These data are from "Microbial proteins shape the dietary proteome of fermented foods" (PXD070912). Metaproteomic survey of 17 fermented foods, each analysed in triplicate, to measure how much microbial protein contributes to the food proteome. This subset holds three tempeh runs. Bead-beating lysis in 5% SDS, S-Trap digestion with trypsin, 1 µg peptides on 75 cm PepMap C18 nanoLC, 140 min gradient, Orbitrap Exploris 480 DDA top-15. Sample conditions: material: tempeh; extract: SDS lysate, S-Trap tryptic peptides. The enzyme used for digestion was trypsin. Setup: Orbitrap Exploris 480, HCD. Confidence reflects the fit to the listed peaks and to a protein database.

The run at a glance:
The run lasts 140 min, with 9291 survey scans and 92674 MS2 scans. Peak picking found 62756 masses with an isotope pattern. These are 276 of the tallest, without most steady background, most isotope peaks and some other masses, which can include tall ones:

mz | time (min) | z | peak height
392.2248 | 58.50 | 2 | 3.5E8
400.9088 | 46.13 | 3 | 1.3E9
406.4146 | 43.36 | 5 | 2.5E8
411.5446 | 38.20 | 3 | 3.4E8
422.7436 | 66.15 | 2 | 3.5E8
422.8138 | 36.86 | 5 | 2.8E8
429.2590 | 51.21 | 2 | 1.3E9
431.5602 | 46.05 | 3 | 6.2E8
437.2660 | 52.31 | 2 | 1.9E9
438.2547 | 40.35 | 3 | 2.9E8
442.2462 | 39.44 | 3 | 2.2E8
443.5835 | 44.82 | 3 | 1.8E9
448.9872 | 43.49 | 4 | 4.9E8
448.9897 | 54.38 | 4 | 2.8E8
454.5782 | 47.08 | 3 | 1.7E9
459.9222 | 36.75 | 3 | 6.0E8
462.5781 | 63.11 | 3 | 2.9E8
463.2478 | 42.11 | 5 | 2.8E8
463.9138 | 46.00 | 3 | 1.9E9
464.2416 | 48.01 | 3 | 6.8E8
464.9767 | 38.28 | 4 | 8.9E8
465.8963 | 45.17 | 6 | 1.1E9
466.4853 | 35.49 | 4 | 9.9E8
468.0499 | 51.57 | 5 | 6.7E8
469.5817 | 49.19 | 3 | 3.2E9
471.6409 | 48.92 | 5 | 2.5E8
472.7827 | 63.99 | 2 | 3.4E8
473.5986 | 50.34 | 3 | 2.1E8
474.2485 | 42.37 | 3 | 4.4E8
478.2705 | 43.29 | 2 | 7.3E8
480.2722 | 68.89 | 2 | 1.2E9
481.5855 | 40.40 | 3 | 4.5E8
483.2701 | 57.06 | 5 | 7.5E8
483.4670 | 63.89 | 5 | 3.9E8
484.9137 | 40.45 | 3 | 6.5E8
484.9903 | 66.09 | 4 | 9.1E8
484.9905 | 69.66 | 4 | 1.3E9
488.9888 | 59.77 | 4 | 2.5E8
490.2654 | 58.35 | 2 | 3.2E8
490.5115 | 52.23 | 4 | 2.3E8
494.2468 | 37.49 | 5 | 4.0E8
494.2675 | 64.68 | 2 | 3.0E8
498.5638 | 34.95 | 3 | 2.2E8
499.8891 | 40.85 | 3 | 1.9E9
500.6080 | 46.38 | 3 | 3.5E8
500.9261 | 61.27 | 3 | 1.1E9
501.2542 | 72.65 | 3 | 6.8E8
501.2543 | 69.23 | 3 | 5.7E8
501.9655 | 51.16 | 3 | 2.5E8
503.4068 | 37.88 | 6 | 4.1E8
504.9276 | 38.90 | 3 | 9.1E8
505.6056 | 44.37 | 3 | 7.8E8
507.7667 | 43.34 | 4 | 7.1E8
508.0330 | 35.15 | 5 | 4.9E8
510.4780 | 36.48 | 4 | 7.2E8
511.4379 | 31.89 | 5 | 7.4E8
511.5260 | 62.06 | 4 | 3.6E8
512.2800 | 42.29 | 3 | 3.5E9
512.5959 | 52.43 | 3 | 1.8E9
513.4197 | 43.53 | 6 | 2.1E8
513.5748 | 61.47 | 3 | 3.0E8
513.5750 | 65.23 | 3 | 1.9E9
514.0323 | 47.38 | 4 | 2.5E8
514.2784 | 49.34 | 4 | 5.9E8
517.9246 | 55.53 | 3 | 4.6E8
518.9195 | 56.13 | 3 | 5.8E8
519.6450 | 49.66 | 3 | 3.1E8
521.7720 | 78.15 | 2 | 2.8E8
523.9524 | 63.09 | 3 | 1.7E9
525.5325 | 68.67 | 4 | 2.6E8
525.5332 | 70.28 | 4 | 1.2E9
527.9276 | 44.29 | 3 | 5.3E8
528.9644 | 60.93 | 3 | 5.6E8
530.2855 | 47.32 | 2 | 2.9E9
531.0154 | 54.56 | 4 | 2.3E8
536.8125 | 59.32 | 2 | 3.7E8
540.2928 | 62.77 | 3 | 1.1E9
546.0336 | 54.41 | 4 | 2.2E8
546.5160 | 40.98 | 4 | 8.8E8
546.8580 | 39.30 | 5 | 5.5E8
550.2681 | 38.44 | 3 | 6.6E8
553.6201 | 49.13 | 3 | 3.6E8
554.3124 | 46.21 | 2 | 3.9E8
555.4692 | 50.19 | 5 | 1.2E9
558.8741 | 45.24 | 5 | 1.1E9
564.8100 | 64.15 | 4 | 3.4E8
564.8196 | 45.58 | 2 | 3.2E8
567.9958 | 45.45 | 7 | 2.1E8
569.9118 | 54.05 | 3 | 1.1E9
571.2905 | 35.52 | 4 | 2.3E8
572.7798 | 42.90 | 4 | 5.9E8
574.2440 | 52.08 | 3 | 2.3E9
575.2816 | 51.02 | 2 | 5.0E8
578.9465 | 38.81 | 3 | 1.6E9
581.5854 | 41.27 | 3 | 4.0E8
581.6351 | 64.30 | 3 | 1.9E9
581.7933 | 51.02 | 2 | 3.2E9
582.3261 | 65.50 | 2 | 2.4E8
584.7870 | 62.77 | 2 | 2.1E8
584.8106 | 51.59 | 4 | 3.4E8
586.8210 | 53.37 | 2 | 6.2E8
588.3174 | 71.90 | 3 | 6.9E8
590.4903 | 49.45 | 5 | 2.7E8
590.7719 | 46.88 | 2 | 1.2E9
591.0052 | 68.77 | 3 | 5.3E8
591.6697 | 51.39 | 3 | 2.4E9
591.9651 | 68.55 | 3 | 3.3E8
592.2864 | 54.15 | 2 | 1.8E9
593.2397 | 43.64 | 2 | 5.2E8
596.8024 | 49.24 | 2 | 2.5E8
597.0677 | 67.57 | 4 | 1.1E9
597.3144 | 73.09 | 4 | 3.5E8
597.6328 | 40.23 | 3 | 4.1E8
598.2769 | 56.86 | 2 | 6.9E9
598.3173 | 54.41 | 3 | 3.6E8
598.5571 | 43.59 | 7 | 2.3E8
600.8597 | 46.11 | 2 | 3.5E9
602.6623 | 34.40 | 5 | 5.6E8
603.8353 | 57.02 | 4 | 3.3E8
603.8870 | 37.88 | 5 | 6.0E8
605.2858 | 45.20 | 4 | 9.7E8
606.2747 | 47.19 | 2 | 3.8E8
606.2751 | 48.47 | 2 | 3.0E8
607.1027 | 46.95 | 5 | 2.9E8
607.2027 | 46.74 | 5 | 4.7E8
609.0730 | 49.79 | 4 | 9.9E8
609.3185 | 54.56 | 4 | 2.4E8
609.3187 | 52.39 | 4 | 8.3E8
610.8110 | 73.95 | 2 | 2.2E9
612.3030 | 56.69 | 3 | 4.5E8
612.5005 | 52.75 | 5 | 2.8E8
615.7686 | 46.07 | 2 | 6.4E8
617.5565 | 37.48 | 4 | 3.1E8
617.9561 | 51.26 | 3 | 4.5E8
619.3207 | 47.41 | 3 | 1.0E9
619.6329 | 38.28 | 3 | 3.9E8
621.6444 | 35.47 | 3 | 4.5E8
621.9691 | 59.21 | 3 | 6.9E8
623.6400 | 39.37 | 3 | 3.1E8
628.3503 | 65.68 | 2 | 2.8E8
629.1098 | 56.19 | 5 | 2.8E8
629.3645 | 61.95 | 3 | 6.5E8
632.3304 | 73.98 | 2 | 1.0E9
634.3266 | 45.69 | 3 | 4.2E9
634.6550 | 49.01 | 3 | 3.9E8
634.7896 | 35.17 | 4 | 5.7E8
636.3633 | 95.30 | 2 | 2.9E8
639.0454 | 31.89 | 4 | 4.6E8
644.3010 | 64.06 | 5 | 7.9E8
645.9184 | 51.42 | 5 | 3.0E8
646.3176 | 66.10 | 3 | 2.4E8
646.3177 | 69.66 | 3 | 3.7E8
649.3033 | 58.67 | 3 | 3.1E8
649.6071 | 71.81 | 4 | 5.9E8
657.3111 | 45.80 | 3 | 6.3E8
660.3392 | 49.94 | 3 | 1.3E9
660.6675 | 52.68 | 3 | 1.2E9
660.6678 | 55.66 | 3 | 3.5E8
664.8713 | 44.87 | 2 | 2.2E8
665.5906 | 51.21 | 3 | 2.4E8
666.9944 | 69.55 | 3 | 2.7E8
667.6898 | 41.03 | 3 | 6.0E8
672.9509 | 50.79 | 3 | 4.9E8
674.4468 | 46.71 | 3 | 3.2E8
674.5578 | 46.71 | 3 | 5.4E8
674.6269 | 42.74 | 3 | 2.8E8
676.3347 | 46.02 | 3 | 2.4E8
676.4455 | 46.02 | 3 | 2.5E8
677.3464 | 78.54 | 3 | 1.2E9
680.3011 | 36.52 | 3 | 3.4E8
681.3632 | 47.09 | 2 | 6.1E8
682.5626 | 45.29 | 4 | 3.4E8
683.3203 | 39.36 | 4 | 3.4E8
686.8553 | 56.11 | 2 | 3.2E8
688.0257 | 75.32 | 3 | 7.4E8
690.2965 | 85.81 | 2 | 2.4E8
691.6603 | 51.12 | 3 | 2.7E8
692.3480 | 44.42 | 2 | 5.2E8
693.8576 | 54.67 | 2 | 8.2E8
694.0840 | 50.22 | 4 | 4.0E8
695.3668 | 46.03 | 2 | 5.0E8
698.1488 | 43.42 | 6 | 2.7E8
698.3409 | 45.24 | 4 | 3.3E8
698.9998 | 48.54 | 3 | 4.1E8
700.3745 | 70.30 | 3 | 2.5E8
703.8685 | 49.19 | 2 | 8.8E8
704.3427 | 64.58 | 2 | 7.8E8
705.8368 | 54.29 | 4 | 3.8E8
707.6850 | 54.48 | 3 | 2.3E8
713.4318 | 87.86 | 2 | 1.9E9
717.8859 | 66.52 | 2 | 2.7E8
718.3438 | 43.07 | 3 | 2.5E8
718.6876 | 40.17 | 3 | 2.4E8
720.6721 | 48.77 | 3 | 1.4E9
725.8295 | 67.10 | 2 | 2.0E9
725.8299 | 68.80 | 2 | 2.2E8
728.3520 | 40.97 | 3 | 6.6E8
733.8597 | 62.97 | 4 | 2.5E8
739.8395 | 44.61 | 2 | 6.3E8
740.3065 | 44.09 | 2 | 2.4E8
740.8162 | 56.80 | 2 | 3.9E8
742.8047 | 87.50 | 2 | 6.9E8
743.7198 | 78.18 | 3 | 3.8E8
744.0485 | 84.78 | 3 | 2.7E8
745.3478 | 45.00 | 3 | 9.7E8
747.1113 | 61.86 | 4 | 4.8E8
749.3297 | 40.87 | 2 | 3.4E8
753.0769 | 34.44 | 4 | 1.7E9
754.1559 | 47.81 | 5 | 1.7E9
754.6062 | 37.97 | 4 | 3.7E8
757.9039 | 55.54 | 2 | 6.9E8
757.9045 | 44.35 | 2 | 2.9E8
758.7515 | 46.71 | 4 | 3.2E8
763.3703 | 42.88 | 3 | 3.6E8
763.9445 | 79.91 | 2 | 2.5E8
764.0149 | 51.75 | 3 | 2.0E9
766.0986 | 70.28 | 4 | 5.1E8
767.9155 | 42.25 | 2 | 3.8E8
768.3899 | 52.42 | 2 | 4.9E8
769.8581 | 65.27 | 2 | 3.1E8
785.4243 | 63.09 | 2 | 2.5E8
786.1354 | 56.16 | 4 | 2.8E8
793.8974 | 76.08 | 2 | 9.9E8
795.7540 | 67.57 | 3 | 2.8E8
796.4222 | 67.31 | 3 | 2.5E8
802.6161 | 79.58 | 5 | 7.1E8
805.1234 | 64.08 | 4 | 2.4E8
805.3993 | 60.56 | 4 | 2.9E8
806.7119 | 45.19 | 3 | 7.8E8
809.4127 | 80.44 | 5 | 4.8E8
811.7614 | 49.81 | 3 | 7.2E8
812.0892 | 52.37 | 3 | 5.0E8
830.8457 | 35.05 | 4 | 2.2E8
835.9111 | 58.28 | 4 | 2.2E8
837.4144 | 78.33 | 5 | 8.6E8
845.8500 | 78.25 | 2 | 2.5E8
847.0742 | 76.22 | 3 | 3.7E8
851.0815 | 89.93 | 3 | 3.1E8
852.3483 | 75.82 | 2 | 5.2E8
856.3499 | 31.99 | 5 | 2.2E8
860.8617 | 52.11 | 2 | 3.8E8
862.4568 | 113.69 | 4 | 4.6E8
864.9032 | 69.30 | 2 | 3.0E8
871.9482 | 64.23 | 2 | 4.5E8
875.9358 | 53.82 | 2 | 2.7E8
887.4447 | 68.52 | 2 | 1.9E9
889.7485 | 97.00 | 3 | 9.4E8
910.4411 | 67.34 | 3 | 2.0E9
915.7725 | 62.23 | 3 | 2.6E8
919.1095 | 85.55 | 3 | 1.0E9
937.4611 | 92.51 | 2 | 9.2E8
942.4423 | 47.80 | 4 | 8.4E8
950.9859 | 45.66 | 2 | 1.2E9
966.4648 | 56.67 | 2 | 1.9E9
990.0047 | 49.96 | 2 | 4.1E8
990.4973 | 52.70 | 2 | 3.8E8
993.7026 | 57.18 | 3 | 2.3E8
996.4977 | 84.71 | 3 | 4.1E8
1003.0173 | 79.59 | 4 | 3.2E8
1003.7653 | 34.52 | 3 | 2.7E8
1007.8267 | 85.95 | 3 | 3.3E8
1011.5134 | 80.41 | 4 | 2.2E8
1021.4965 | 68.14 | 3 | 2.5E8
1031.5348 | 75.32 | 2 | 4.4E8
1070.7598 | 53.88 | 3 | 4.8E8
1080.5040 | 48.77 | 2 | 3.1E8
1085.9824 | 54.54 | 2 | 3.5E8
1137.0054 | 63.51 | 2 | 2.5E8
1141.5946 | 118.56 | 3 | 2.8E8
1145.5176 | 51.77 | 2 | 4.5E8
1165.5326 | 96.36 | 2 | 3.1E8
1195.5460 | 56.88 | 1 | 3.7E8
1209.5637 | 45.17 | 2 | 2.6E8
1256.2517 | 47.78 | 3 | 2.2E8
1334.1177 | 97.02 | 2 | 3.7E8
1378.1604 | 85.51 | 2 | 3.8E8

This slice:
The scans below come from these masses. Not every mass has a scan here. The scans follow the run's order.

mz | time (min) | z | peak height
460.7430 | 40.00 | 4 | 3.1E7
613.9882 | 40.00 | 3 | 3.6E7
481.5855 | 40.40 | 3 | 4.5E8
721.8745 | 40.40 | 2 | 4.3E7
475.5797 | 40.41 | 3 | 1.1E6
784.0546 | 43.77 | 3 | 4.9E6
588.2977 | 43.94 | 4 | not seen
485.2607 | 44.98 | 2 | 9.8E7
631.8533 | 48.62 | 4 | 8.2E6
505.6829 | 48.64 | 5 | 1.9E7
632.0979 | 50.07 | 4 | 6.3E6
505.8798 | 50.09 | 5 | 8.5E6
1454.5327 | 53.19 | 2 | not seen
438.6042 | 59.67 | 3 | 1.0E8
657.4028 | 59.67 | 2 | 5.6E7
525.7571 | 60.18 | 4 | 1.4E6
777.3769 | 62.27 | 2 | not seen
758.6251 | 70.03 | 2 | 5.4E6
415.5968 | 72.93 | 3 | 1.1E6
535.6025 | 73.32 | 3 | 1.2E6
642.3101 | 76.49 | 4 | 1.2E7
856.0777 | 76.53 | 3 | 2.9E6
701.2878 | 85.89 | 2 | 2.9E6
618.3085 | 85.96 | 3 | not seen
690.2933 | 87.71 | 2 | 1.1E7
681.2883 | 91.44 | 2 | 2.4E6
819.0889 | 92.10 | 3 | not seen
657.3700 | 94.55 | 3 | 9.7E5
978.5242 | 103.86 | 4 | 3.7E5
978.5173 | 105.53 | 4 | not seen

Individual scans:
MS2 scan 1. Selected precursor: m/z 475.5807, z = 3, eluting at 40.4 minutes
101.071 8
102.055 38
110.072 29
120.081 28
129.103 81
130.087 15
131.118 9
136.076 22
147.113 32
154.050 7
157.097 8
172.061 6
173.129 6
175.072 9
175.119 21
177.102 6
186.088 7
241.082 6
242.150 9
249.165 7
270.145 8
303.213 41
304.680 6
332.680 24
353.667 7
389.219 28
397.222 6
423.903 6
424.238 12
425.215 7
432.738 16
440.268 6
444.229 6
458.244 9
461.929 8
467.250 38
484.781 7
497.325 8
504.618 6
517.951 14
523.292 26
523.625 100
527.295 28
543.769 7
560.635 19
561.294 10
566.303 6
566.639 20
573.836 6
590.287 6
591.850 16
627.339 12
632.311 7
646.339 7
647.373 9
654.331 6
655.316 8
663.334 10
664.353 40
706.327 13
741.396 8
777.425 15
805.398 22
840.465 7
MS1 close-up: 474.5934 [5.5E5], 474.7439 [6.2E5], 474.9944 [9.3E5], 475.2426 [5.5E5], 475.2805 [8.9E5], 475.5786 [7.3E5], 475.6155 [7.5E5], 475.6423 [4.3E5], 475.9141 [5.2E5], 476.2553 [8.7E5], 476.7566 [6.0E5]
Candidates, best first:
1. VGFSTS[-18.0106]SLHSHGVK (tentative)
2. VGFST[-18.0106]SSLHSHGVK (doubtful)
3. VGFS[-18.0106]TSSLHSHGVK (doubtful)
4. VGFSTSS[-18.0106]LHSHGVK (doubtful)
The peaks do not settle the modification site.
Fragment ions under the best match:
- H immonium, 110.07
- F immonium, 120.08
- a2, 129.10
- y1-NH3, 130.09
- y1, 147.11
- b2, 157.10
- S[-18.0106]SL internal, 270.15
- y6^2, 332.68
- y7^2, 389.22
- SLHS internal, 425.22
- y8^2, 432.74
- y9-H2O^2, 458.24
- y9^2, 467.25
- y5, 527.30
- y11^2, 561.29
- b12^2, 590.29
- y6-H2O, 646.34
- y13-H2O^2, 654.33
- y13^2, 663.33
- y6, 664.35

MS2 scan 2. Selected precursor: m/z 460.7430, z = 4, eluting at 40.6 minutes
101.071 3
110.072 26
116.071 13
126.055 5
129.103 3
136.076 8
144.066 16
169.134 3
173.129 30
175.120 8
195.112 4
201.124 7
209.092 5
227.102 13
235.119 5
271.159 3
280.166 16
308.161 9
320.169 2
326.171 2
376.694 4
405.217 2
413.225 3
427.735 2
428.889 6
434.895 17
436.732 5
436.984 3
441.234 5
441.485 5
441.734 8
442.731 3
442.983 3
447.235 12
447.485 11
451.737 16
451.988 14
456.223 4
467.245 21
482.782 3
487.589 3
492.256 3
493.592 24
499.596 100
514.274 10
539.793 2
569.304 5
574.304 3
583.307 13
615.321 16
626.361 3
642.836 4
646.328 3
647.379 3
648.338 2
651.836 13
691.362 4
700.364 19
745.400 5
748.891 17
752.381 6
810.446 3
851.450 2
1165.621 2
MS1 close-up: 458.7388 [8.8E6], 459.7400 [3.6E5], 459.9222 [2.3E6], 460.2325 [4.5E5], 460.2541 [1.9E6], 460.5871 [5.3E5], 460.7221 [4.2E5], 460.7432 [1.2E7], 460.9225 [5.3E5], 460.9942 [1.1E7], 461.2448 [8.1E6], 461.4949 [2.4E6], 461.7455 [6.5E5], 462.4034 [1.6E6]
Candidates, best first:
1. [+42.0106]-TTVPPHSVQVHTTTHR (confident)
Fragment ions:
- Q immonium, 101.07
- H immonium, 110.07
- a1, 116.07
- b1, 144.07
- TV-CO internal, 173.13
- y1, 175.12
- PP internal, 195.11
- TV internal, 201.12
- b2-H2O, 227.10
- PH internal, 235.12
- y5^2, 308.16
- b3-H2O, 326.17
- y6^2, 376.69
- y3, 413.23
- y11^3, 434.90
- b4, 441.23
- y12^3, 467.25
- y13^3, 499.60
- y4, 514.27
- y9^2, 539.79
- y10-H2O^2, 574.30
- y10^2, 583.31
- y5, 615.32
- y11-H2O^2, 642.84
- PPHSVQ internal, 646.33
- y11^2, 651.84
- y12-H2O^2, 691.36
- y12^2, 700.36
- y13^2, 748.89
- y6, 752.38
- y7, 851.45

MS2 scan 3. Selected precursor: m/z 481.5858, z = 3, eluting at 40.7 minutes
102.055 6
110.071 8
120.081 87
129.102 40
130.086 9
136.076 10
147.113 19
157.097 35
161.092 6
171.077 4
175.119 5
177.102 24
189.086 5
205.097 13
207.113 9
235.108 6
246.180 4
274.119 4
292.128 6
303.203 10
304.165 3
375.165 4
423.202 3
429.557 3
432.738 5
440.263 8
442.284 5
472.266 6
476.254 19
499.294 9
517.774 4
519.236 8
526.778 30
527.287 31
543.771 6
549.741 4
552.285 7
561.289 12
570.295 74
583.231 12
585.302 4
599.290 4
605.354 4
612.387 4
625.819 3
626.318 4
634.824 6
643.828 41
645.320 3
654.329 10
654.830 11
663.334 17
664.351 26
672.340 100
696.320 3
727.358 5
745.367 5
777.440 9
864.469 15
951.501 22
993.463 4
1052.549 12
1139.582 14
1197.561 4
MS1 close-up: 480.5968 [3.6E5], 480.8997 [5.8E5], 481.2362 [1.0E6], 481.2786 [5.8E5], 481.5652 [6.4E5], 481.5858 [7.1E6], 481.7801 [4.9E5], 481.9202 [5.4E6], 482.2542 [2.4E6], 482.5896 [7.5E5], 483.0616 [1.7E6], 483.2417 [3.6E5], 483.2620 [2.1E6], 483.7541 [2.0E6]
Candidates, best first:
1. VGFSTSSLHSHGVK (confident)
Fragment ions:
- H immonium, 110.07
- F immonium, 120.08
- a2, 129.10
- y1-NH3, 130.09
- y1, 147.11
- b2, 157.10
- ST-CO internal, 161.09
- ST-H2O internal, 171.08
- GF-CO internal, 177.10
- ST internal, 189.09
- GF internal, 205.10
- FS-CO internal, 207.11
- FS internal, 235.11
- y2, 246.18
- GFS-H2O internal, 274.12
- GFS internal, 292.13
- y3, 303.20
- b3, 304.17
- y12^3, 429.56
- y8^2, 432.74
- y4, 440.26
- y9^2, 476.25
- y10-H2O^2, 517.77
- y10^2, 526.78
- y11-H2O^2, 561.29
- y11^2, 570.30
- b12^2, 599.29
- y12-H2O^2, 634.82
- y12^2, 643.83
- y13-H2O^2, 663.33
- y6, 664.35
- y13^2, 672.34
- y7, 777.44
- y8, 864.47
- y9, 951.50
- y10, 1052.55
- y11, 1139.58
- b12, 1197.56

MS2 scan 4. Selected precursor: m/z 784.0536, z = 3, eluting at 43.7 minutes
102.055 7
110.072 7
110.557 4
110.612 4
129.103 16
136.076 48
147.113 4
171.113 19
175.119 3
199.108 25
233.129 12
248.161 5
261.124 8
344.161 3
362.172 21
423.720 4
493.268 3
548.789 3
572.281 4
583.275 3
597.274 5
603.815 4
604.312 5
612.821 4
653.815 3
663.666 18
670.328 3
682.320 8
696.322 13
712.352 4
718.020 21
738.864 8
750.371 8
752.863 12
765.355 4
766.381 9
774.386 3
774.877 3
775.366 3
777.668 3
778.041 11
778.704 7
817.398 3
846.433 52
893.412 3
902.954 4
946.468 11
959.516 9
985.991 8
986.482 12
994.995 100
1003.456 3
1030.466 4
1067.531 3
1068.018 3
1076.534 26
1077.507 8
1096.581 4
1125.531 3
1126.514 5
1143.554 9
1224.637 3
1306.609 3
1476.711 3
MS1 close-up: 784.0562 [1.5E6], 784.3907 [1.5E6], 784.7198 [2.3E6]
Candidates, best first:
1. TPYPSTNIHDQHLPQQSSATK (confident)
Fragment ions:
- H immonium, 110.07
- y1-H2O, 129.10
- Y immonium, 136.08
- y1, 147.11
- a2, 171.11
- b2, 199.11
- PY-CO internal, 233.13
- y2, 248.16
- PY internal, 261.12
- b3-H2O, 344.16
- b3, 362.17
- y8^2, 423.72
- y5, 493.27
- y10^2, 548.79
- y11-H2O^2, 603.82
- y11-NH3^2, 604.31
- y11^2, 612.82
- y18^3, 663.67
- b12^2, 696.32
- y19^3, 718.02
- y13^2, 738.86
- y20^3, 750.37
- b13^2, 752.86
- y8, 846.43
- y16^2, 902.95
- y17^2, 946.47
- y9, 959.52
- y18-H2O^2, 985.99
- y18-NH3^2, 986.48
- y18^2, 995.00
- y19-NH3^2, 1068.02
- y19^2, 1076.53
- y10, 1096.58
- b10, 1126.51
- y11, 1224.64
- y13, 1476.71

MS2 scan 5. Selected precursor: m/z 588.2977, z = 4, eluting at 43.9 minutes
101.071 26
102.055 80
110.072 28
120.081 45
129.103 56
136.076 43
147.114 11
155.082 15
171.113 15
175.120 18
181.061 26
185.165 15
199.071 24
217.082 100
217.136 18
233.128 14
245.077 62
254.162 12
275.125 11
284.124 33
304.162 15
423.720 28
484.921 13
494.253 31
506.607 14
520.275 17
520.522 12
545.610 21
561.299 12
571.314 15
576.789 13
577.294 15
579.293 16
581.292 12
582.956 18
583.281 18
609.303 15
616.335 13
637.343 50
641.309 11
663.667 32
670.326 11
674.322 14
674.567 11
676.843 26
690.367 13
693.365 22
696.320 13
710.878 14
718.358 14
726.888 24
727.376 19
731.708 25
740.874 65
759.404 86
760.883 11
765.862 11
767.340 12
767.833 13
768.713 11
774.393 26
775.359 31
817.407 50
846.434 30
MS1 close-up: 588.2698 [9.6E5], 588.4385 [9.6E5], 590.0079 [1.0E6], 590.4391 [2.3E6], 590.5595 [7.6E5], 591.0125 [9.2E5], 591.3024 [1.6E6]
The same neutral mass as scan 4, at another charge and at about the same time. Recurring here: that scan's b12^2, y1, y8, y8^2 and y18^3.
Candidates, best first:
1. TPYPSTNIHDQHLPQQSSATK (fairly confident)
Fragment ions:
- Q immonium, 101.07
- H immonium, 110.07
- y1-H2O, 129.10
- Y immonium, 136.08
- y1, 147.11
- a2, 171.11
- y8^2, 423.72
- y18^3, 663.67
- y12^2, 670.33
- b12^2, 696.32
- y8, 846.43

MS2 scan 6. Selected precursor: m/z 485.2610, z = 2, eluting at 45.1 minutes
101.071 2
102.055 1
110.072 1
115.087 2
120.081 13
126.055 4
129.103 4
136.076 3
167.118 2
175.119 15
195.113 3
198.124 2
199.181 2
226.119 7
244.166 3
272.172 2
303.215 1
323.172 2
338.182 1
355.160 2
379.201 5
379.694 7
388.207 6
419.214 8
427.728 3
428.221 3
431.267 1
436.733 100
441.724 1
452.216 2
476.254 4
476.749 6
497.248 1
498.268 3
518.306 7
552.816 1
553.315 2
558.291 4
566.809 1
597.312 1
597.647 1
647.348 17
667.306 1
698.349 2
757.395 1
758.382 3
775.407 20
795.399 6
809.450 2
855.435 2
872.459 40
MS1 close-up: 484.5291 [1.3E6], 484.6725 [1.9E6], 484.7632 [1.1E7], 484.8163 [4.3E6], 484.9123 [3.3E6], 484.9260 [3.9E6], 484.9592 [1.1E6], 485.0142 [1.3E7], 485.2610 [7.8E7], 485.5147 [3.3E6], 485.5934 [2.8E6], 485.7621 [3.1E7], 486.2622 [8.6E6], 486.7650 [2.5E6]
Candidates, best first:
1. PPQESQKR (confident)
Fragment ions:
- Q immonium, 101.07
- E immonium, 102.06
- a2, 167.12
- y1, 175.12
- b2, 195.11
- PQ-CO internal, 198.12
- PQ internal, 226.12
- y2, 303.22
- b3, 323.17
- PQE internal, 355.16
- y6-H2O^2, 379.20
- y6-NH3^2, 379.69
- y6^2, 388.21
- y7-H2O^2, 427.73
- y7-NH3^2, 428.22
- y7^2, 436.73
- b4, 452.22
- parent-H2O^2, 476.25
- parent-NH3^2, 476.75
- y4, 518.31
- y5, 647.35
- b6, 667.31
- PQESQK internal, 698.35
- y6-H2O, 757.40
- y6-NH3, 758.38
- y6, 775.41
- b7, 795.40
- y7-NH3, 855.44
- y7, 872.46

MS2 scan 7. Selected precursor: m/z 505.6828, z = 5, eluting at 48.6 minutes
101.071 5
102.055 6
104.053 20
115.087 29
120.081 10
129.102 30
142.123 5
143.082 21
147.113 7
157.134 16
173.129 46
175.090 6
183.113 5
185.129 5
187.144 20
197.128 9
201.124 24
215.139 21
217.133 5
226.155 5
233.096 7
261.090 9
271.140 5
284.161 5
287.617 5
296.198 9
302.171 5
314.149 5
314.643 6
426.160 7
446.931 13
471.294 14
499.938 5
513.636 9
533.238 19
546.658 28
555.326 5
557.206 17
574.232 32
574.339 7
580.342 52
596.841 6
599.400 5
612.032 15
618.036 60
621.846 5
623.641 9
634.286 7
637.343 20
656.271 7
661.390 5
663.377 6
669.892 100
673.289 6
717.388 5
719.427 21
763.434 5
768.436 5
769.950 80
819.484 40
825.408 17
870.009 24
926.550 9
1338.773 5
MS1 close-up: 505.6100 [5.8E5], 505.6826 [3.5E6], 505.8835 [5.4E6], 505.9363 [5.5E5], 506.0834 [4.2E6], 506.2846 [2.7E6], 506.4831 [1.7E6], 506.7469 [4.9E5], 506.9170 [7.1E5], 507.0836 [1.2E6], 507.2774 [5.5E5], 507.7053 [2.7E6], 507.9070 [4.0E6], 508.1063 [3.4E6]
Candidates, best first:
1. AAMENGVLTVTVPKEEQKKPQVK (fairly confident)
Fragment ions:
- Q immonium, 101.07
- E immonium, 102.06
- M immonium, 104.05
- a2, 115.09
- y1-H2O, 129.10
- b2, 143.08
- y1, 147.11
- TV-CO internal, 173.13
- TV-H2O internal, 183.11
- LT-CO internal, 187.14
- VP internal, 197.13
- TV internal, 201.12
- LT internal, 215.14
- PK internal, 226.16
- ME-CO internal, 233.10
- ME internal, 261.09
- NGV internal, 271.14
- TVT-H2O internal, 284.16
- TVT internal, 302.17
- y11^3, 446.93
- y4, 471.29
- y13^3, 513.64
- y14^3, 546.66
- b6-NH3, 557.21
- b6, 574.23
- y15^3, 580.34
- y16^3, 618.04
- b7-NH3, 656.27
- y11^2, 669.89
- y12^2, 719.43
- y13^2, 769.95
- y14^2, 819.48
- y15^2, 870.01
- y16^2, 926.55
- y11, 1338.77

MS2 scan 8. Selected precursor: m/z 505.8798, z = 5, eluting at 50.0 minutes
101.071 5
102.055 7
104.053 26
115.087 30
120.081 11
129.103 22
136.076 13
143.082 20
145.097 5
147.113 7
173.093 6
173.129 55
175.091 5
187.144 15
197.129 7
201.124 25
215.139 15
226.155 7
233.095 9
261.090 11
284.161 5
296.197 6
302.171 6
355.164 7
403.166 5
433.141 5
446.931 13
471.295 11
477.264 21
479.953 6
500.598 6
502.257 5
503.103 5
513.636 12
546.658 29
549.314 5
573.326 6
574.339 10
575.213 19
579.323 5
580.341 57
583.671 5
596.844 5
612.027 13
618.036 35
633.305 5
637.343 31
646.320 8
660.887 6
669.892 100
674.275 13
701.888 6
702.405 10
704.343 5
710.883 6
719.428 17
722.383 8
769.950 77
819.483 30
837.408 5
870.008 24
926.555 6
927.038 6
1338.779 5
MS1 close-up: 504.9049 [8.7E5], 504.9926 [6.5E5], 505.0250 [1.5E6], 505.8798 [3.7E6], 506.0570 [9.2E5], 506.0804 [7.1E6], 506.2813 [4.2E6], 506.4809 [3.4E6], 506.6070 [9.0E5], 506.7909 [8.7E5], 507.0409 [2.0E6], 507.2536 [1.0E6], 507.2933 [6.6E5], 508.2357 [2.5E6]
Compared with scan 7, this peptide measures about 0.99 Da heavier. The peaks in common include scan 7's y13^2, y13^3, y14^2, y14^3, y15^2, y15^3, y16^2 and y16^3. Shifted by that mass: that scan's b6 to 575.21.
Candidates, best first:
1. AAMEN[+0.9840]GVLTVTVPKEEQKKPQVK (fairly confident)
Fragment ions:
- Q immonium, 101.07
- E immonium, 102.06
- M immonium, 104.05
- a2, 115.09
- y1-H2O, 129.10
- b2, 143.08
- y1, 147.11
- TV-CO internal, 173.13
- LT-CO internal, 187.14
- VP internal, 197.13
- TV internal, 201.12
- LT internal, 215.14
- PK internal, 226.16
- ME-CO internal, 233.10
- ME internal, 261.09
- TVT-H2O internal, 284.16
- TVT internal, 302.17
- b4, 403.17
- MEN[+0.9840]G internal, 433.14
- y11^3, 446.93
- y4, 471.30
- y12^3, 479.95
- y13^3, 513.64
- y14^3, 546.66
- b6, 575.21
- y15^3, 580.34
- y16^3, 618.04
- y11-H2O^2, 660.89
- y11^2, 669.89
- y12^2, 719.43
- y13^2, 769.95
- y14^2, 819.48
- y15^2, 870.01
- y16^2, 926.56
- y11, 1338.78

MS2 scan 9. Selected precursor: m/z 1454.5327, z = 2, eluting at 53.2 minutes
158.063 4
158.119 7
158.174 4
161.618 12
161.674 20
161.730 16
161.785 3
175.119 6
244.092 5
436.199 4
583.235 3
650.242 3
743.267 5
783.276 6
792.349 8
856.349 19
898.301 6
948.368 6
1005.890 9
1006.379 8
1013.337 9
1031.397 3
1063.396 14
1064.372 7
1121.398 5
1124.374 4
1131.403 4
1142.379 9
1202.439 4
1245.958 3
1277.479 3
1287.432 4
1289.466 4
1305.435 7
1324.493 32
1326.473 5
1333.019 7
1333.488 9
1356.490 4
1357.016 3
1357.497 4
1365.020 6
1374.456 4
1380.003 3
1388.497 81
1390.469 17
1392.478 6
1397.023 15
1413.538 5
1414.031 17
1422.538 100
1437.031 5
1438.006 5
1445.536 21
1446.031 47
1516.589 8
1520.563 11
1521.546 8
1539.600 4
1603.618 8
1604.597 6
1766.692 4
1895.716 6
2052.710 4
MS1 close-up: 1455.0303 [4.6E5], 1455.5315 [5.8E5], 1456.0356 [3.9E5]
Candidates, best first:
1. DQSSSYDDDEYSKPC[+57.0215]C[+57.0215]DLC[+57.0215]M[+15.9949]C[+57.0215]TR (confident)
Fragment ions:
- y1, 175.12
- b2, 244.09
- y3, 436.20
- y4, 583.24
- b6-H2O, 650.24
- y5, 743.27
- b7, 783.28
- y6-CH4SO, 792.35
- y6, 856.35
- b8, 898.30
- y14^2, 948.37
- y15^2, 1005.89
- b9, 1013.34
- y16-CH4SO^2, 1031.40
- y16^2, 1063.40
- b10-H2O, 1124.37
- y8, 1131.40
- b10, 1142.38
- y18^2, 1202.44
- y19^2, 1245.96
- b11-H2O, 1287.43
- y20^2, 1289.47
- b11, 1305.44
- y21-NH3^2, 1324.49
- y22-CH4SO^2, 1365.02
- b12-H2O, 1374.46
- y10, 1388.50
- b12, 1392.48
- y22^2, 1397.02
- parent-CH4SO^2, 1422.54
- parent-H2O^2, 1445.54
- parent-NH3^2, 1446.03
- y11, 1516.59
- b13, 1520.56
- y12, 1603.62
- y13, 1766.69
- y14, 1895.72
- b17, 2052.71

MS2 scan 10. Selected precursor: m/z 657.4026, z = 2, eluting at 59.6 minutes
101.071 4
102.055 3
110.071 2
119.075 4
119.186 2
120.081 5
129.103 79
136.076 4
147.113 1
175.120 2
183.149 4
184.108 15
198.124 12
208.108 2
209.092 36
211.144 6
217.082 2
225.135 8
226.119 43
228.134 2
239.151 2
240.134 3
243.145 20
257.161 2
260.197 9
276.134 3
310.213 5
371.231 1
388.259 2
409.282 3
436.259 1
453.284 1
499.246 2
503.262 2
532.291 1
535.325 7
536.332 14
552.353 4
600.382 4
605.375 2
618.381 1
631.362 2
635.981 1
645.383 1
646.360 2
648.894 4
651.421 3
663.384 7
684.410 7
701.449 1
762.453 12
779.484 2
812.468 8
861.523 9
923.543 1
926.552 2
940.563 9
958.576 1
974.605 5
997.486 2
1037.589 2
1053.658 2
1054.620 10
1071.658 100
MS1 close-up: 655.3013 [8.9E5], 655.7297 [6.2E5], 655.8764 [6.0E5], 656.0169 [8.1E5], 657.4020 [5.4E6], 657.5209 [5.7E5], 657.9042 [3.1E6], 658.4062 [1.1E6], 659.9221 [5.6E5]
Candidates, best first:
1. NKPLVVQFQKL (confident)
Fragment ions:
- Q immonium, 101.07
- F immonium, 120.08
- PL-CO internal, 183.15
- PL internal, 211.14
- b2-H2O, 225.14
- b2-NH3, 226.12
- VQ internal, 228.13
- b2, 243.15
- QK internal, 257.16
- y2, 260.20
- QF internal, 276.13
- PLV internal, 310.21
- y3-NH3, 371.23
- y3, 388.26
- PLVV internal, 409.28
- b4-NH3, 436.26
- b4, 453.28
- VQFQ internal, 503.26
- QFQK internal, 532.29
- y4, 535.33
- y9^2, 536.33
- b5, 552.35
- y10^2, 600.38
- y5-NH3, 646.36
- parent-NH3^2, 648.89
- b6, 651.42
- y5, 663.38
- PLVVQF internal, 684.41
- y6, 762.45
- b7, 779.48
- y7, 861.52
- b8, 926.55
- y8, 974.61
- b9-NH3, 1037.59
- b9, 1054.62
- y9, 1071.66

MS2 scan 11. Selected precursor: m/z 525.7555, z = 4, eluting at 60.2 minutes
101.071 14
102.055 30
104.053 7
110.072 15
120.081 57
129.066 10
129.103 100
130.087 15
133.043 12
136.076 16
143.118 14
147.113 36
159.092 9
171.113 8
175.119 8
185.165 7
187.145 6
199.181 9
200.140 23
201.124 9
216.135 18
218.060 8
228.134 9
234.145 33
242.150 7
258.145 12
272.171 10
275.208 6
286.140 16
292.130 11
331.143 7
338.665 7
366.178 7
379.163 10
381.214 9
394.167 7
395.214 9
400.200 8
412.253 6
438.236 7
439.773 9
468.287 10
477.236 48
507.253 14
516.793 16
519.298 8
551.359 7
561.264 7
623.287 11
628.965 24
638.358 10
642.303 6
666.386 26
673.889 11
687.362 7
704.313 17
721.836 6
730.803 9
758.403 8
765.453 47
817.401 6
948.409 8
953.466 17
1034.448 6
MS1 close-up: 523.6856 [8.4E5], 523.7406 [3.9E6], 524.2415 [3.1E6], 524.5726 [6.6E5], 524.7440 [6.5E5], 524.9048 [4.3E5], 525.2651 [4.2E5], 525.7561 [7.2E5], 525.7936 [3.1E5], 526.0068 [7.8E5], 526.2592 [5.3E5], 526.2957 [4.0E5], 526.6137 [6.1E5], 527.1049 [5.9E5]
Candidates, best first:
1. SGQHFFIC[+57.0215]GIPGHC[+57.0215]LGGQK (fairly confident)
Fragment ions:
- Q immonium, 101.07
- H immonium, 110.07
- F immonium, 120.08
- y1-H2O, 129.10
- y1-NH3, 130.09
- C(cam) immonium, 133.04
- y1, 147.11
- LGG internal, 228.13
- y2-NH3, 258.15
- y8^3, 286.14
- IC[+57.0215]G internal, 331.14
- y7^2, 400.20
- y9^2, 477.24
- y12^2, 642.30
- b6, 704.31
- b7, 817.40
- y9, 953.47
- b9, 1034.45

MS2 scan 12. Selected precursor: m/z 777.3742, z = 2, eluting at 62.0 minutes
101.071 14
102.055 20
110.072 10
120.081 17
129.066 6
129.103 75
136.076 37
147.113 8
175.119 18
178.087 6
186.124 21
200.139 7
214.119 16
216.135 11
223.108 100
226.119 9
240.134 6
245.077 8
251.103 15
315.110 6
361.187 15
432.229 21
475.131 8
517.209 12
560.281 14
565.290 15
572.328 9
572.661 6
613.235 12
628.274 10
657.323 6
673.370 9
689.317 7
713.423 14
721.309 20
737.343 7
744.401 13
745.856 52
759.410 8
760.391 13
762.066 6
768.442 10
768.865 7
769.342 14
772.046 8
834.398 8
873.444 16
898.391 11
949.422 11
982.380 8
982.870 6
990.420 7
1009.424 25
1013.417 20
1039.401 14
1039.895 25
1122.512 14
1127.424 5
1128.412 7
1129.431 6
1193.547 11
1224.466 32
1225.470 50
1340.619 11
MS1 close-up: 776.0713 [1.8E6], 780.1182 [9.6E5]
Candidates, best first: no confident match
Several fragments fit a peptide of similar m/z: IGENKDAM[+15.9949]DGWFR/2 at m/z 777.86, with y1 175.12, y4 565.29, b6 657.32, y7 898.39, b9 990.42, y8 1013.42

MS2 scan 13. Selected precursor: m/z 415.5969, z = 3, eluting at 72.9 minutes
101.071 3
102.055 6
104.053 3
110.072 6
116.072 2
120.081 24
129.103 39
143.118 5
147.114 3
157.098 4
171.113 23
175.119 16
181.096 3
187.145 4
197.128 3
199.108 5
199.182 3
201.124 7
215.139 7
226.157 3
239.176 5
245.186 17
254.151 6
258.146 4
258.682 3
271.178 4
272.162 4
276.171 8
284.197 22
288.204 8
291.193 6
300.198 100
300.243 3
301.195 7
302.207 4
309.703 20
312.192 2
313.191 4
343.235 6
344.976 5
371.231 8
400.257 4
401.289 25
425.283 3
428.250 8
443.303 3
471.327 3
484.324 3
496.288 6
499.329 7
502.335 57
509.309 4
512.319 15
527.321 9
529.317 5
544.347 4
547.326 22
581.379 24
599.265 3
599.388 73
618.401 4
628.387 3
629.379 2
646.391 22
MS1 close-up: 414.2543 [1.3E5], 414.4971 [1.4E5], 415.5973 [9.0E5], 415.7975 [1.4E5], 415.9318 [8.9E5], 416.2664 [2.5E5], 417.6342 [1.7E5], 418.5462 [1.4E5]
Candidates, best first:
1. FKLTGVPTLIR (confident)
Fragment ions:
- F immonium, 120.08
- GV-CO internal, 129.10
- GV internal, 157.10
- PT-CO internal, 171.11
- y1, 175.12
- PT-H2O internal, 181.10
- LT-CO internal, 187.15
- VP internal, 197.13
- PT internal, 199.11
- LT internal, 215.14
- GVP internal, 254.15
- TGV internal, 258.15
- y2-NH3, 271.18
- LTG internal, 272.16
- b2, 276.17
- y2, 288.20
- y5-H2O^2, 291.19
- y5^2, 300.20
- PTL internal, 312.19
- KLT internal, 343.24
- LTGV internal, 371.23
- KLTG internal, 400.26
- y3, 401.29
- y4-H2O, 484.32
- y4, 502.34
- b10-NH3^2, 527.32
- b5-H2O, 529.32
- b5, 547.33
- y5-H2O, 581.38
- y5, 599.39
- a6, 618.40
- b6-H2O, 628.39
- b6, 646.39

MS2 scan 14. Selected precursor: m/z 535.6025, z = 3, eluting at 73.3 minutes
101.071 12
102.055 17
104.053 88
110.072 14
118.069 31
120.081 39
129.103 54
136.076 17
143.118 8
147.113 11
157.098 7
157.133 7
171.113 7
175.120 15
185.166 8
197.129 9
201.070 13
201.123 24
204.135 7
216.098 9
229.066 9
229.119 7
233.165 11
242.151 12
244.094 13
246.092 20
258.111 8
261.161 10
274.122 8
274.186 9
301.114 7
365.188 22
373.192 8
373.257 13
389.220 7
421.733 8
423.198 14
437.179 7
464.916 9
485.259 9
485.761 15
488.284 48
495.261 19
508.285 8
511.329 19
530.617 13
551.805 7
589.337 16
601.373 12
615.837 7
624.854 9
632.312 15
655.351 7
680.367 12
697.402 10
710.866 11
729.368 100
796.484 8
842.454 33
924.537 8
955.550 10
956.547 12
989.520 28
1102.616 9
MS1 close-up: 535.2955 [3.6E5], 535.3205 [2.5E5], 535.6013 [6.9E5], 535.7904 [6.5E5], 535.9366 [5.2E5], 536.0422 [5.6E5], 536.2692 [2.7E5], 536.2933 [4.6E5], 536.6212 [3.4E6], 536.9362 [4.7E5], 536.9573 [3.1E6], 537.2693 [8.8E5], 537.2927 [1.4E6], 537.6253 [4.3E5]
Candidates, best first:
1. MNEGALFLPHFNSK (confident)
Fragment ions:
- E immonium, 102.06
- M immonium, 104.05
- H immonium, 110.07
- F immonium, 120.08
- y1-H2O, 129.10
- y1, 147.11
- NE-CO internal, 216.10
- b2-NH3, 229.07
- LF-CO internal, 233.17
- GAL internal, 242.15
- NE internal, 244.09
- b2, 246.09
- EGA internal, 258.11
- LF internal, 261.16
- NEG internal, 301.11
- y6^2, 365.19
- GALF internal, 389.22
- y7^2, 421.73
- y4, 495.26
- y9^2, 551.81
- y11^2, 615.84
- y5, 632.31
- y12^2, 680.37
- y6, 729.37
- y7, 842.45
- y8, 989.52
- y9, 1102.62

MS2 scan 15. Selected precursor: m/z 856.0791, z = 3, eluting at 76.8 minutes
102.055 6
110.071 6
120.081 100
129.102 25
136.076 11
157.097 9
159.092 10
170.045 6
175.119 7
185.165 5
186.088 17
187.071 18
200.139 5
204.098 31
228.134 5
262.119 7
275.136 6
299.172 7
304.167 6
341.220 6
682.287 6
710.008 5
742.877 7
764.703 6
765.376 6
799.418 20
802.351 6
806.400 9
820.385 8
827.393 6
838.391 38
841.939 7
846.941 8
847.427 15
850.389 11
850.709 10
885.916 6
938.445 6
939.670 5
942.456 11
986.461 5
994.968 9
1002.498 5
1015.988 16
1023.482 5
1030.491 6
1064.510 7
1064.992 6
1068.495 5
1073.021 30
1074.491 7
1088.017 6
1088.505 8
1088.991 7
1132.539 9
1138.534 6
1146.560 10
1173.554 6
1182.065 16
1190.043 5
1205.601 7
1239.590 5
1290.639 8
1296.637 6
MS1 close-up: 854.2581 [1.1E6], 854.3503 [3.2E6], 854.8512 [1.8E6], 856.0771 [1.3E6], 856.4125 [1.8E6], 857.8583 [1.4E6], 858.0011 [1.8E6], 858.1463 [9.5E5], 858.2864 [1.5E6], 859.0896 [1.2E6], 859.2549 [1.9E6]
Relative to scan 3, the neutral mass is about 1123.48 Da heavier. Shared peaks include that scan's b2 and b3. Shifted by that mass, divided by the ion's charge: that scan's y10^2 to 1088.51 (y20^2 here).
Candidates, best first:
1. VGFSTSSLHSHGVKC[+57.0215]ADLFNFANA (fairly confident)
Fragment ions:
- H immonium, 110.07
- F immonium, 120.08
- a2, 129.10
- b2, 157.10
- y2-H2O, 186.09
- y2-NH3, 187.07
- y2, 204.10
- FN internal, 262.12
- y3, 275.14
- b3, 304.17
- b17^2, 885.92
- b18^2, 942.46
- b19^2, 1015.99
- b20-NH3^2, 1064.51
- b20^2, 1073.02
- y20^2, 1088.51
- b21^2, 1146.56
- b22-NH3^2, 1173.55
- b22^2, 1182.07
- b13, 1296.64

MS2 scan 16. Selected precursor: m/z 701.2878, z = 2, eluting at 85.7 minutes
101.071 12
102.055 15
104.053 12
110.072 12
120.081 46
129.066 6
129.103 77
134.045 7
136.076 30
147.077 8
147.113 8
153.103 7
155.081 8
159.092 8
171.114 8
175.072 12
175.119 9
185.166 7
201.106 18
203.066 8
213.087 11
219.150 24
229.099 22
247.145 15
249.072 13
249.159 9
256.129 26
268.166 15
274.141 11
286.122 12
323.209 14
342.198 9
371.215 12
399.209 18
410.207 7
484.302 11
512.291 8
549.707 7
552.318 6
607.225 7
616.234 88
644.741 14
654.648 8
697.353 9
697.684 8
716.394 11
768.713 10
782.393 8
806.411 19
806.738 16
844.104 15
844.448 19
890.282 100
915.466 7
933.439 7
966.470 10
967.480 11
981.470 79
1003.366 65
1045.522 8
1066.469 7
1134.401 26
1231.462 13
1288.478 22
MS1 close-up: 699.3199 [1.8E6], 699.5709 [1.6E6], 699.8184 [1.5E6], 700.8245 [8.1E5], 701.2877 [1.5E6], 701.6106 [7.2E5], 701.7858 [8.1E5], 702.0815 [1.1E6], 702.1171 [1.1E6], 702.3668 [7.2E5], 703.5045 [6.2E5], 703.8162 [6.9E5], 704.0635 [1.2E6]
Candidates, best first:
1. LGPMIGC[+57.0215]DLSSDD, carrying a sodium ion in place of a proton (+21.982 Da) at an undetermined site (fairly confident)
Fragment ions:
- M immonium, 104.05
- y1, 134.05
- b2-H2O, 153.10
- b2, 171.11
- y2, 249.07
- b3, 268.17
- GPM internal, 286.12
- b4, 399.21
- b5, 512.29
- y8, 890.28
- y9, 1003.37
- b10, 1066.47
- y10, 1134.40
- y11, 1231.46
- y12, 1288.48

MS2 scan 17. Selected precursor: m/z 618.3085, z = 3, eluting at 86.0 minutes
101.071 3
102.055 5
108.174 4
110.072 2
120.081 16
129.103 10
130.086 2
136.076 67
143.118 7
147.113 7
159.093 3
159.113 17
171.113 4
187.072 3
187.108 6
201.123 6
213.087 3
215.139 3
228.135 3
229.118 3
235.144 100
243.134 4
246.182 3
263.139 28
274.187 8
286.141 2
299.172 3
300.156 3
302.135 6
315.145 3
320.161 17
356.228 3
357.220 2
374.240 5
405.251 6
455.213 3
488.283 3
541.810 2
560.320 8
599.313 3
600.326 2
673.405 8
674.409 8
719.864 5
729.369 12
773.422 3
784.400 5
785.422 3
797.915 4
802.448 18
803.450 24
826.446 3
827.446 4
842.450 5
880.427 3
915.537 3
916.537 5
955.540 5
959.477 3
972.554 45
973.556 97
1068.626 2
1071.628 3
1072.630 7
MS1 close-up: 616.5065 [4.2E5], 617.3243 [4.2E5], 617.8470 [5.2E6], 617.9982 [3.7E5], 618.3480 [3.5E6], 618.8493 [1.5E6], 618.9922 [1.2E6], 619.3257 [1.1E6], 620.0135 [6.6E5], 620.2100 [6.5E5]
Candidates, best first:
1. ADVEGFFKDAGEVVDVR (fairly confident)
Fragment ions:
- E immonium, 102.06
- F immonium, 120.08
- b2, 187.07
- y2, 274.19
- b3, 286.14
- y4, 488.28
- y13^2, 719.86
- y7, 773.42
- y14^2, 784.40
- y8-H2O, 826.45
- y9, 959.48
Likely also present: YVGLELWQVK/2 at m/z 617.85, with y1 147.11, y2 246.18, b2 263.14, b3 320.16, y3 374.24, y4 560.32, y5 673.41, y6 802.45, y7 915.54, y8 972.55, y9 1071.63

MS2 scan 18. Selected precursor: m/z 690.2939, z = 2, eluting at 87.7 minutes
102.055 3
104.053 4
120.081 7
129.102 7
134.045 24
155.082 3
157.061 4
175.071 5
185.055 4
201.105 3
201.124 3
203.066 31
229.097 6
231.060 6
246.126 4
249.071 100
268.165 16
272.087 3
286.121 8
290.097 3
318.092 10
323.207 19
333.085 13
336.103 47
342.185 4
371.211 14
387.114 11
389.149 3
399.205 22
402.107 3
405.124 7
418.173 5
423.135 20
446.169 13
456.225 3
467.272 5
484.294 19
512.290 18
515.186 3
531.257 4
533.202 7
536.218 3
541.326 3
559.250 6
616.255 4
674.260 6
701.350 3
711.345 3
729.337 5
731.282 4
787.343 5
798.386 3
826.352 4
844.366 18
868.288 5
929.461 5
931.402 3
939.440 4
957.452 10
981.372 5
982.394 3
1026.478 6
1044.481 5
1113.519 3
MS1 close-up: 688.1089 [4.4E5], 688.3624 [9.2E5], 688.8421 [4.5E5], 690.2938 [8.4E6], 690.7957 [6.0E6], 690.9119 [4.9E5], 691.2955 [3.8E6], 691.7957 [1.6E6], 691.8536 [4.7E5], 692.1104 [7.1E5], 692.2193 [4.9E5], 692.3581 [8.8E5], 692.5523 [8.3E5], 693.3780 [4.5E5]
Compared with scan 16, this peptide measures about 21.99 Da lighter. Recurring here: that scan's b3, b4, b5, y1 and y2. Moved by the same mass: scan 16's b10 to 1044.48, y9 to 981.37.
Candidates, best first:
1. LGPMIGC[+57.0215]DLSSDD (confident)
Fragment ions:
- M immonium, 104.05
- y1, 134.05
- GP internal, 155.08
- SS-H2O internal, 157.06
- SS internal, 175.07
- SD-H2O internal, 185.06
- LS internal, 201.12
- SD internal, 203.07
- y2-H2O, 231.06
- y2, 249.07
- b3, 268.17
- SSD-H2O internal, 272.09
- GPM internal, 286.12
- SSD internal, 290.10
- y3-H2O, 318.09
- GC[+57.0215]D internal, 333.09
- y3, 336.10
- PMI internal, 342.19
- a4, 371.21
- C[+57.0215]DL internal, 389.15
- b4, 399.21
- y4-H2O, 405.12
- y4, 423.14
- IGC[+57.0215]D internal, 446.17
- a5, 484.29
- b5, 512.29
- y5, 536.22
- PMIGC[+57.0215]D internal, 674.26
- a7, 701.35
- b7, 729.34
- b8-H2O, 826.35
- b8, 844.37
- a9, 929.46
- b9-H2O, 939.44
- b9, 957.45
- y9, 981.37
- b10-H2O, 1026.48
- b10, 1044.48

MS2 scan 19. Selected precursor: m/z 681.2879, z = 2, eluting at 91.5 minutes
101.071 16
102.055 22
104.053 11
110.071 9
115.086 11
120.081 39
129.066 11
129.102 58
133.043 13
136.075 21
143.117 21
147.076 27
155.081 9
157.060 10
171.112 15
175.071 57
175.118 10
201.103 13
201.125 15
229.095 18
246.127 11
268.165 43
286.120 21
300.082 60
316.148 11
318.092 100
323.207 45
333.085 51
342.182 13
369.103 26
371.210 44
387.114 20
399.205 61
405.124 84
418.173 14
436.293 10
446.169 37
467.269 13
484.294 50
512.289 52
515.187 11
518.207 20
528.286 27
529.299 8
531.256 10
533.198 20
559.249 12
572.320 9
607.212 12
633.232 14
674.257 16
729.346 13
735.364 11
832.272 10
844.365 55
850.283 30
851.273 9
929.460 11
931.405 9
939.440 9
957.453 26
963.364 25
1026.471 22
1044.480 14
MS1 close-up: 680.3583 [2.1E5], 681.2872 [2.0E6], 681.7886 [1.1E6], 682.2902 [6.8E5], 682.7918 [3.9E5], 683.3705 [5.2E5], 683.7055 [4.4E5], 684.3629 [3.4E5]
Candidates, best first:
1. LGPMIGC[+57.0215]DLSS[-18.0106]DD (tentative)
2. LGPMIGC[+57.0215]DLSSD[-18.0106]D (doubtful)
3. LGPMIGC[+57.0215]DLSSDD[-18.0106] (doubtful)
The peaks do not settle the modification site.
Fragment ions under the best match:
- M immonium, 104.05
- SS[-18.0106]-CO internal, 129.07
- C(cam) immonium, 133.04
- a2, 143.12
- GP internal, 155.08
- SS[-18.0106] internal, 157.06
- b2, 171.11
- b3, 268.17
- GPM internal, 286.12
- y3-H2O, 300.08
- DLS internal, 316.15
- y3, 318.09
- GC[+57.0215]D internal, 333.09
- PMI internal, 342.18
- a4, 371.21
- y4-H2O, 387.11
- b4, 399.21
- y4, 405.12
- IGC[+57.0215]D internal, 446.17
- a5, 484.29
- b5, 512.29
- y5, 518.21
- y6, 633.23
- PMIGC[+57.0215]D internal, 674.26
- b7, 729.35
- y8-H2O, 832.27
- b8, 844.37
- y8, 850.28
- a9, 929.46
- b9-H2O, 939.44
- b9, 957.45
- y9, 963.36
- b10-H2O, 1026.47
- b10, 1044.48

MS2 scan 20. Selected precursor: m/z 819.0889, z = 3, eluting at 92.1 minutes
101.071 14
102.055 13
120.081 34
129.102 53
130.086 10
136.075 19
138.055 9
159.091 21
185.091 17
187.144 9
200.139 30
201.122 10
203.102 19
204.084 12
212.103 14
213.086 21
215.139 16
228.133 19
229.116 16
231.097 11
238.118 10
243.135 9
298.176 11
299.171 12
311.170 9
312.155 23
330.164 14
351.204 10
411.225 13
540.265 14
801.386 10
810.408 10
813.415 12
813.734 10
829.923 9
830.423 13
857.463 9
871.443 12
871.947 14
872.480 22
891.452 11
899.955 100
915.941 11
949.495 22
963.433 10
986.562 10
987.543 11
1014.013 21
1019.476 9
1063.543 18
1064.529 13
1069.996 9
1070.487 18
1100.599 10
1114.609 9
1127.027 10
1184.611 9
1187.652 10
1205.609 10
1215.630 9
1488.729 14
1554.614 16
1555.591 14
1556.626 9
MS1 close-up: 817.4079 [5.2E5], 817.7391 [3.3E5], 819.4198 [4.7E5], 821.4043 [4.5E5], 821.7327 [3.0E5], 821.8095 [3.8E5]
Candidates, best first:
1. ETVVEVPNVSWDDIGGLENVKR (fairly confident)
Fragment ions:
- a1, 102.06
- W immonium, 159.09
- a2, 203.10
- b2-H2O, 213.09
- IGG internal, 228.13
- b2, 231.10
- VPN internal, 311.17
- b3-H2O, 312.16
- b3, 330.16
- b4-H2O, 411.23
- b5-H2O, 540.27
- parent-NH3^3, 813.42
- y8, 872.48
- y16-NH3^2, 891.45
- y16^2, 899.96
- y17^2, 949.50
- y18^2, 1014.01
- y19^2, 1063.54
- y10, 1100.60
- y11, 1215.63
- y13, 1488.73

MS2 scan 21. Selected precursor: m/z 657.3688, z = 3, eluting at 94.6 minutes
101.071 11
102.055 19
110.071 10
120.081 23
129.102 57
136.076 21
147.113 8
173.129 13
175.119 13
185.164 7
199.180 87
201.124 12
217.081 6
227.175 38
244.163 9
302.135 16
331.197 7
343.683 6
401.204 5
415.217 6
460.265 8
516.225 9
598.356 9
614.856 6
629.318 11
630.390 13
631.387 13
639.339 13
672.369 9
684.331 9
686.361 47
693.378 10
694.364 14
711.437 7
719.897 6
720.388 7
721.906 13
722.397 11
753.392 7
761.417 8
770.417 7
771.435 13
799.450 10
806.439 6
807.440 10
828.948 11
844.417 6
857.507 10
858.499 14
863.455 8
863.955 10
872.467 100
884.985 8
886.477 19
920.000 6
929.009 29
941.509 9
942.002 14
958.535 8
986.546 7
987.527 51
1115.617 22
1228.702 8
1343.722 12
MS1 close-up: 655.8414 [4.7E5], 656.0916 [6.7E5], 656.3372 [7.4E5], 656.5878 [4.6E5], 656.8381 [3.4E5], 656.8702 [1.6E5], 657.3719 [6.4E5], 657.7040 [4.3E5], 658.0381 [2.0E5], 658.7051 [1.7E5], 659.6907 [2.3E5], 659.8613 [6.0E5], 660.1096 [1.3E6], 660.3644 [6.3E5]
Candidates, best first:
1. ILSDVVDLKTSLPEWVR (confident)
Fragment ions:
- E immonium, 102.06
- LS-CO internal, 173.13
- y1, 175.12
- a2, 199.18
- LS internal, 201.12
- b2, 227.18
- SDV internal, 302.14
- y5^2, 343.68
- SDVV internal, 401.20
- LSDV internal, 415.22
- y3, 460.27
- y10^2, 614.86
- y11^2, 672.37
- y5, 686.36
- y12^2, 721.91
- y13^2, 771.44
- y6, 799.45
- y14^2, 828.95
- y15-H2O^2, 863.46
- y15-NH3^2, 863.96
- y15^2, 872.47
- y7, 886.48
- y16-H2O^2, 920.00
- y16^2, 929.01
- y8, 987.53
- y9, 1115.62
- y10, 1228.70
- y11, 1343.72

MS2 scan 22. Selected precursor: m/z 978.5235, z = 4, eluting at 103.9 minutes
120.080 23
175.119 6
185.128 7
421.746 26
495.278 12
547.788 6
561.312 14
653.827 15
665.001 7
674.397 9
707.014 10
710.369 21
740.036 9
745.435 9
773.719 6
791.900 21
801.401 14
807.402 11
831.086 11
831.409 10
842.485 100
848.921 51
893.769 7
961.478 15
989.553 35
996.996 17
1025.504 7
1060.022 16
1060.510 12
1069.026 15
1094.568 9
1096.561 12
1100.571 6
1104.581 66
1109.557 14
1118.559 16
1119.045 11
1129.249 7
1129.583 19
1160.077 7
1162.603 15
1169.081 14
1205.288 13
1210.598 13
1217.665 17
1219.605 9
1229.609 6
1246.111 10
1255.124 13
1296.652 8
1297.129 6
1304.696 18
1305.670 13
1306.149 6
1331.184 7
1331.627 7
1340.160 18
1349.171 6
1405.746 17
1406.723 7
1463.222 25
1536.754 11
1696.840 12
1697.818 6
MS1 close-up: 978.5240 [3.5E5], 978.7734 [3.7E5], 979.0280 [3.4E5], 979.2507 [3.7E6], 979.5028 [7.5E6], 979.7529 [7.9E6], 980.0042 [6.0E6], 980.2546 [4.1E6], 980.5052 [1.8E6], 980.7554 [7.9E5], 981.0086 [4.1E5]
Candidates, best first:
1. ALIQVVNC[+57.0215]NGERVFDGELQEGRVLIVPQNFVVAAR selected as M+1 (doubtful)
2. ALIQVVNC[+57.0215]NGERVFDGELQEGRVLIVPQN[+0.9840]FVVAAR (doubtful)
3. ALIQVVNC[+57.0215]N[+0.9840]GERVFDGELQEGRVLIVPQNFVVAAR (doubtful)
Fragment ions under the best match:
- F immonium, 120.08
- y1, 175.12
- b2, 185.13
- b14-H2O^2, 791.90
- y30^3, 1129.25
- y30^3 13C, 1129.58
- b24^2, 1349.17
- b25^2, 1405.75
- b15-H2O, 1697.82

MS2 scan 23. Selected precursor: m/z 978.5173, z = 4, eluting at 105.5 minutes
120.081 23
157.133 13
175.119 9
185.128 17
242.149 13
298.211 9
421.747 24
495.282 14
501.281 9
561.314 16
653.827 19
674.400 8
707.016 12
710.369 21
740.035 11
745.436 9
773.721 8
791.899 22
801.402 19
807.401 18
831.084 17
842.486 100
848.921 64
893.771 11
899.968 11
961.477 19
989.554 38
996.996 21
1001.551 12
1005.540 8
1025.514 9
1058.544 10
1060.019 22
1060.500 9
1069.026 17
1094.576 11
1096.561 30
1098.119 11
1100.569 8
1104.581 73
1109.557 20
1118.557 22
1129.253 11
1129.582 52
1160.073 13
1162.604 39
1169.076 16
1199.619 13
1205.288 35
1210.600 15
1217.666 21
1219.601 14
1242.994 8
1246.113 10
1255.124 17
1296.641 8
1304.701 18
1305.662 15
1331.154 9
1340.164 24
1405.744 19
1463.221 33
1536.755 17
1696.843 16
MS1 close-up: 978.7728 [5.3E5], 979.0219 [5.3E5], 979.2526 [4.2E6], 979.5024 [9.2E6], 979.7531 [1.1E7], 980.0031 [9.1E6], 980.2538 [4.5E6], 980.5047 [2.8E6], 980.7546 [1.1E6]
Candidates, best first:
1. ALIQVVNC[+57.0215]N[+0.9840]GERVFDGELQEGRVLIVPQNFVVAAR (tentative)
2. ALIQVVNC[+57.0215]NGERVFDGELQEGRVLIVPQNFVVAAR selected as M+1 (doubtful)
3. ALIQVVN[+0.9840]C[+57.0215]NGERVFDGELQEGRVLIVPQNFVVAAR (doubtful)
Fragment ions under the best match:
- F immonium, 120.08
- a2, 157.13
- y1, 175.12
- b2, 185.13
- VAA internal, 242.15
- b3, 298.21
- y9^2, 501.28
- b14^2, 801.40
- y9, 1001.55
- y28^3, 1058.54
- y29^3, 1096.56
- y20^2, 1098.12
- y30^3, 1129.58
- y31^3, 1162.60
- y32^3, 1205.29
- y33^3, 1242.99

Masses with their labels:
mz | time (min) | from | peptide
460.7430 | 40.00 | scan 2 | [+42.0106]-TTVPPHSVQVHTTTHR
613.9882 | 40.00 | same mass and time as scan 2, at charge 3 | [+42.0106]-TTVPPHSVQVHTTTHR
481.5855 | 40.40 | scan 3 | VGFSTSSLHSHGVK
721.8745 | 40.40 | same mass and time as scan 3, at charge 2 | VGFSTSSLHSHGVK
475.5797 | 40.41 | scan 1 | VGFSTS[-18.0106]SLHSHGVK (site uncertain)
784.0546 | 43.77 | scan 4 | TPYPSTNIHDQHLPQQSSATK
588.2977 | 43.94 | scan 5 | TPYPSTNIHDQHLPQQSSATK
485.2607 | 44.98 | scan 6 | PPQESQKR
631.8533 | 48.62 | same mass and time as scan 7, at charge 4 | AAMENGVLTVTVPKEEQKKPQVK
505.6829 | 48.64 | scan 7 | AAMENGVLTVTVPKEEQKKPQVK
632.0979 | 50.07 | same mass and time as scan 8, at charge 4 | AAMEN[+0.9840]GVLTVTVPKEEQKKPQVK
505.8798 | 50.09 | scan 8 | AAMEN[+0.9840]GVLTVTVPKEEQKKPQVK
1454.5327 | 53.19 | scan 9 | DQSSSYDDDEYSKPC[+57.0215]C[+57.0215]DLC[+57.0215]M[+15.9949]C[+57.0215]TR
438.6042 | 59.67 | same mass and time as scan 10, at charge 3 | NKPLVVQFQKL
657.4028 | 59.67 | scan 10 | NKPLVVQFQKL
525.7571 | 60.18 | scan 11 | SGQHFFIC[+57.0215]GIPGHC[+57.0215]LGGQK
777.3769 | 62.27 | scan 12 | unknown
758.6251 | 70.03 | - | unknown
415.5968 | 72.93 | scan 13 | FKLTGVPTLIR
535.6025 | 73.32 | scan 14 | MNEGALFLPHFNSK
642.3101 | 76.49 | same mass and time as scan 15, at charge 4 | VGFSTSSLHSHGVKC[+57.0215]ADLFNFANA
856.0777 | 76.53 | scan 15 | VGFSTSSLHSHGVKC[+57.0215]ADLFNFANA
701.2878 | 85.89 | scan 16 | LGPMIGC[+57.0215]DLSSDD + a sodium ion in place of a proton (+21.982 Da) (site open)
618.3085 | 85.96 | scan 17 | ADVEGFFKDAGEVVDVR
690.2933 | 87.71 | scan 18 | LGPMIGC[+57.0215]DLSSDD
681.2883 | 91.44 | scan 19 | LGPMIGC[+57.0215]DLSS[-18.0106]DD (site uncertain)
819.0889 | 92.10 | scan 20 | ETVVEVPNVSWDDIGGLENVKR
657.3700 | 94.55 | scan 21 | ILSDVVDLKTSLPEWVR
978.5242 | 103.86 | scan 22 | ALIQVVNC[+57.0215]NGERVFDGELQEGRVLIVPQNFVVAAR selected as M+1 (only a guess)
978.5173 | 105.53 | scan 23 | ALIQVVNC[+57.0215]N[+0.9840]GERVFDGELQEGRVLIVPQNFVVAAR (uncertain)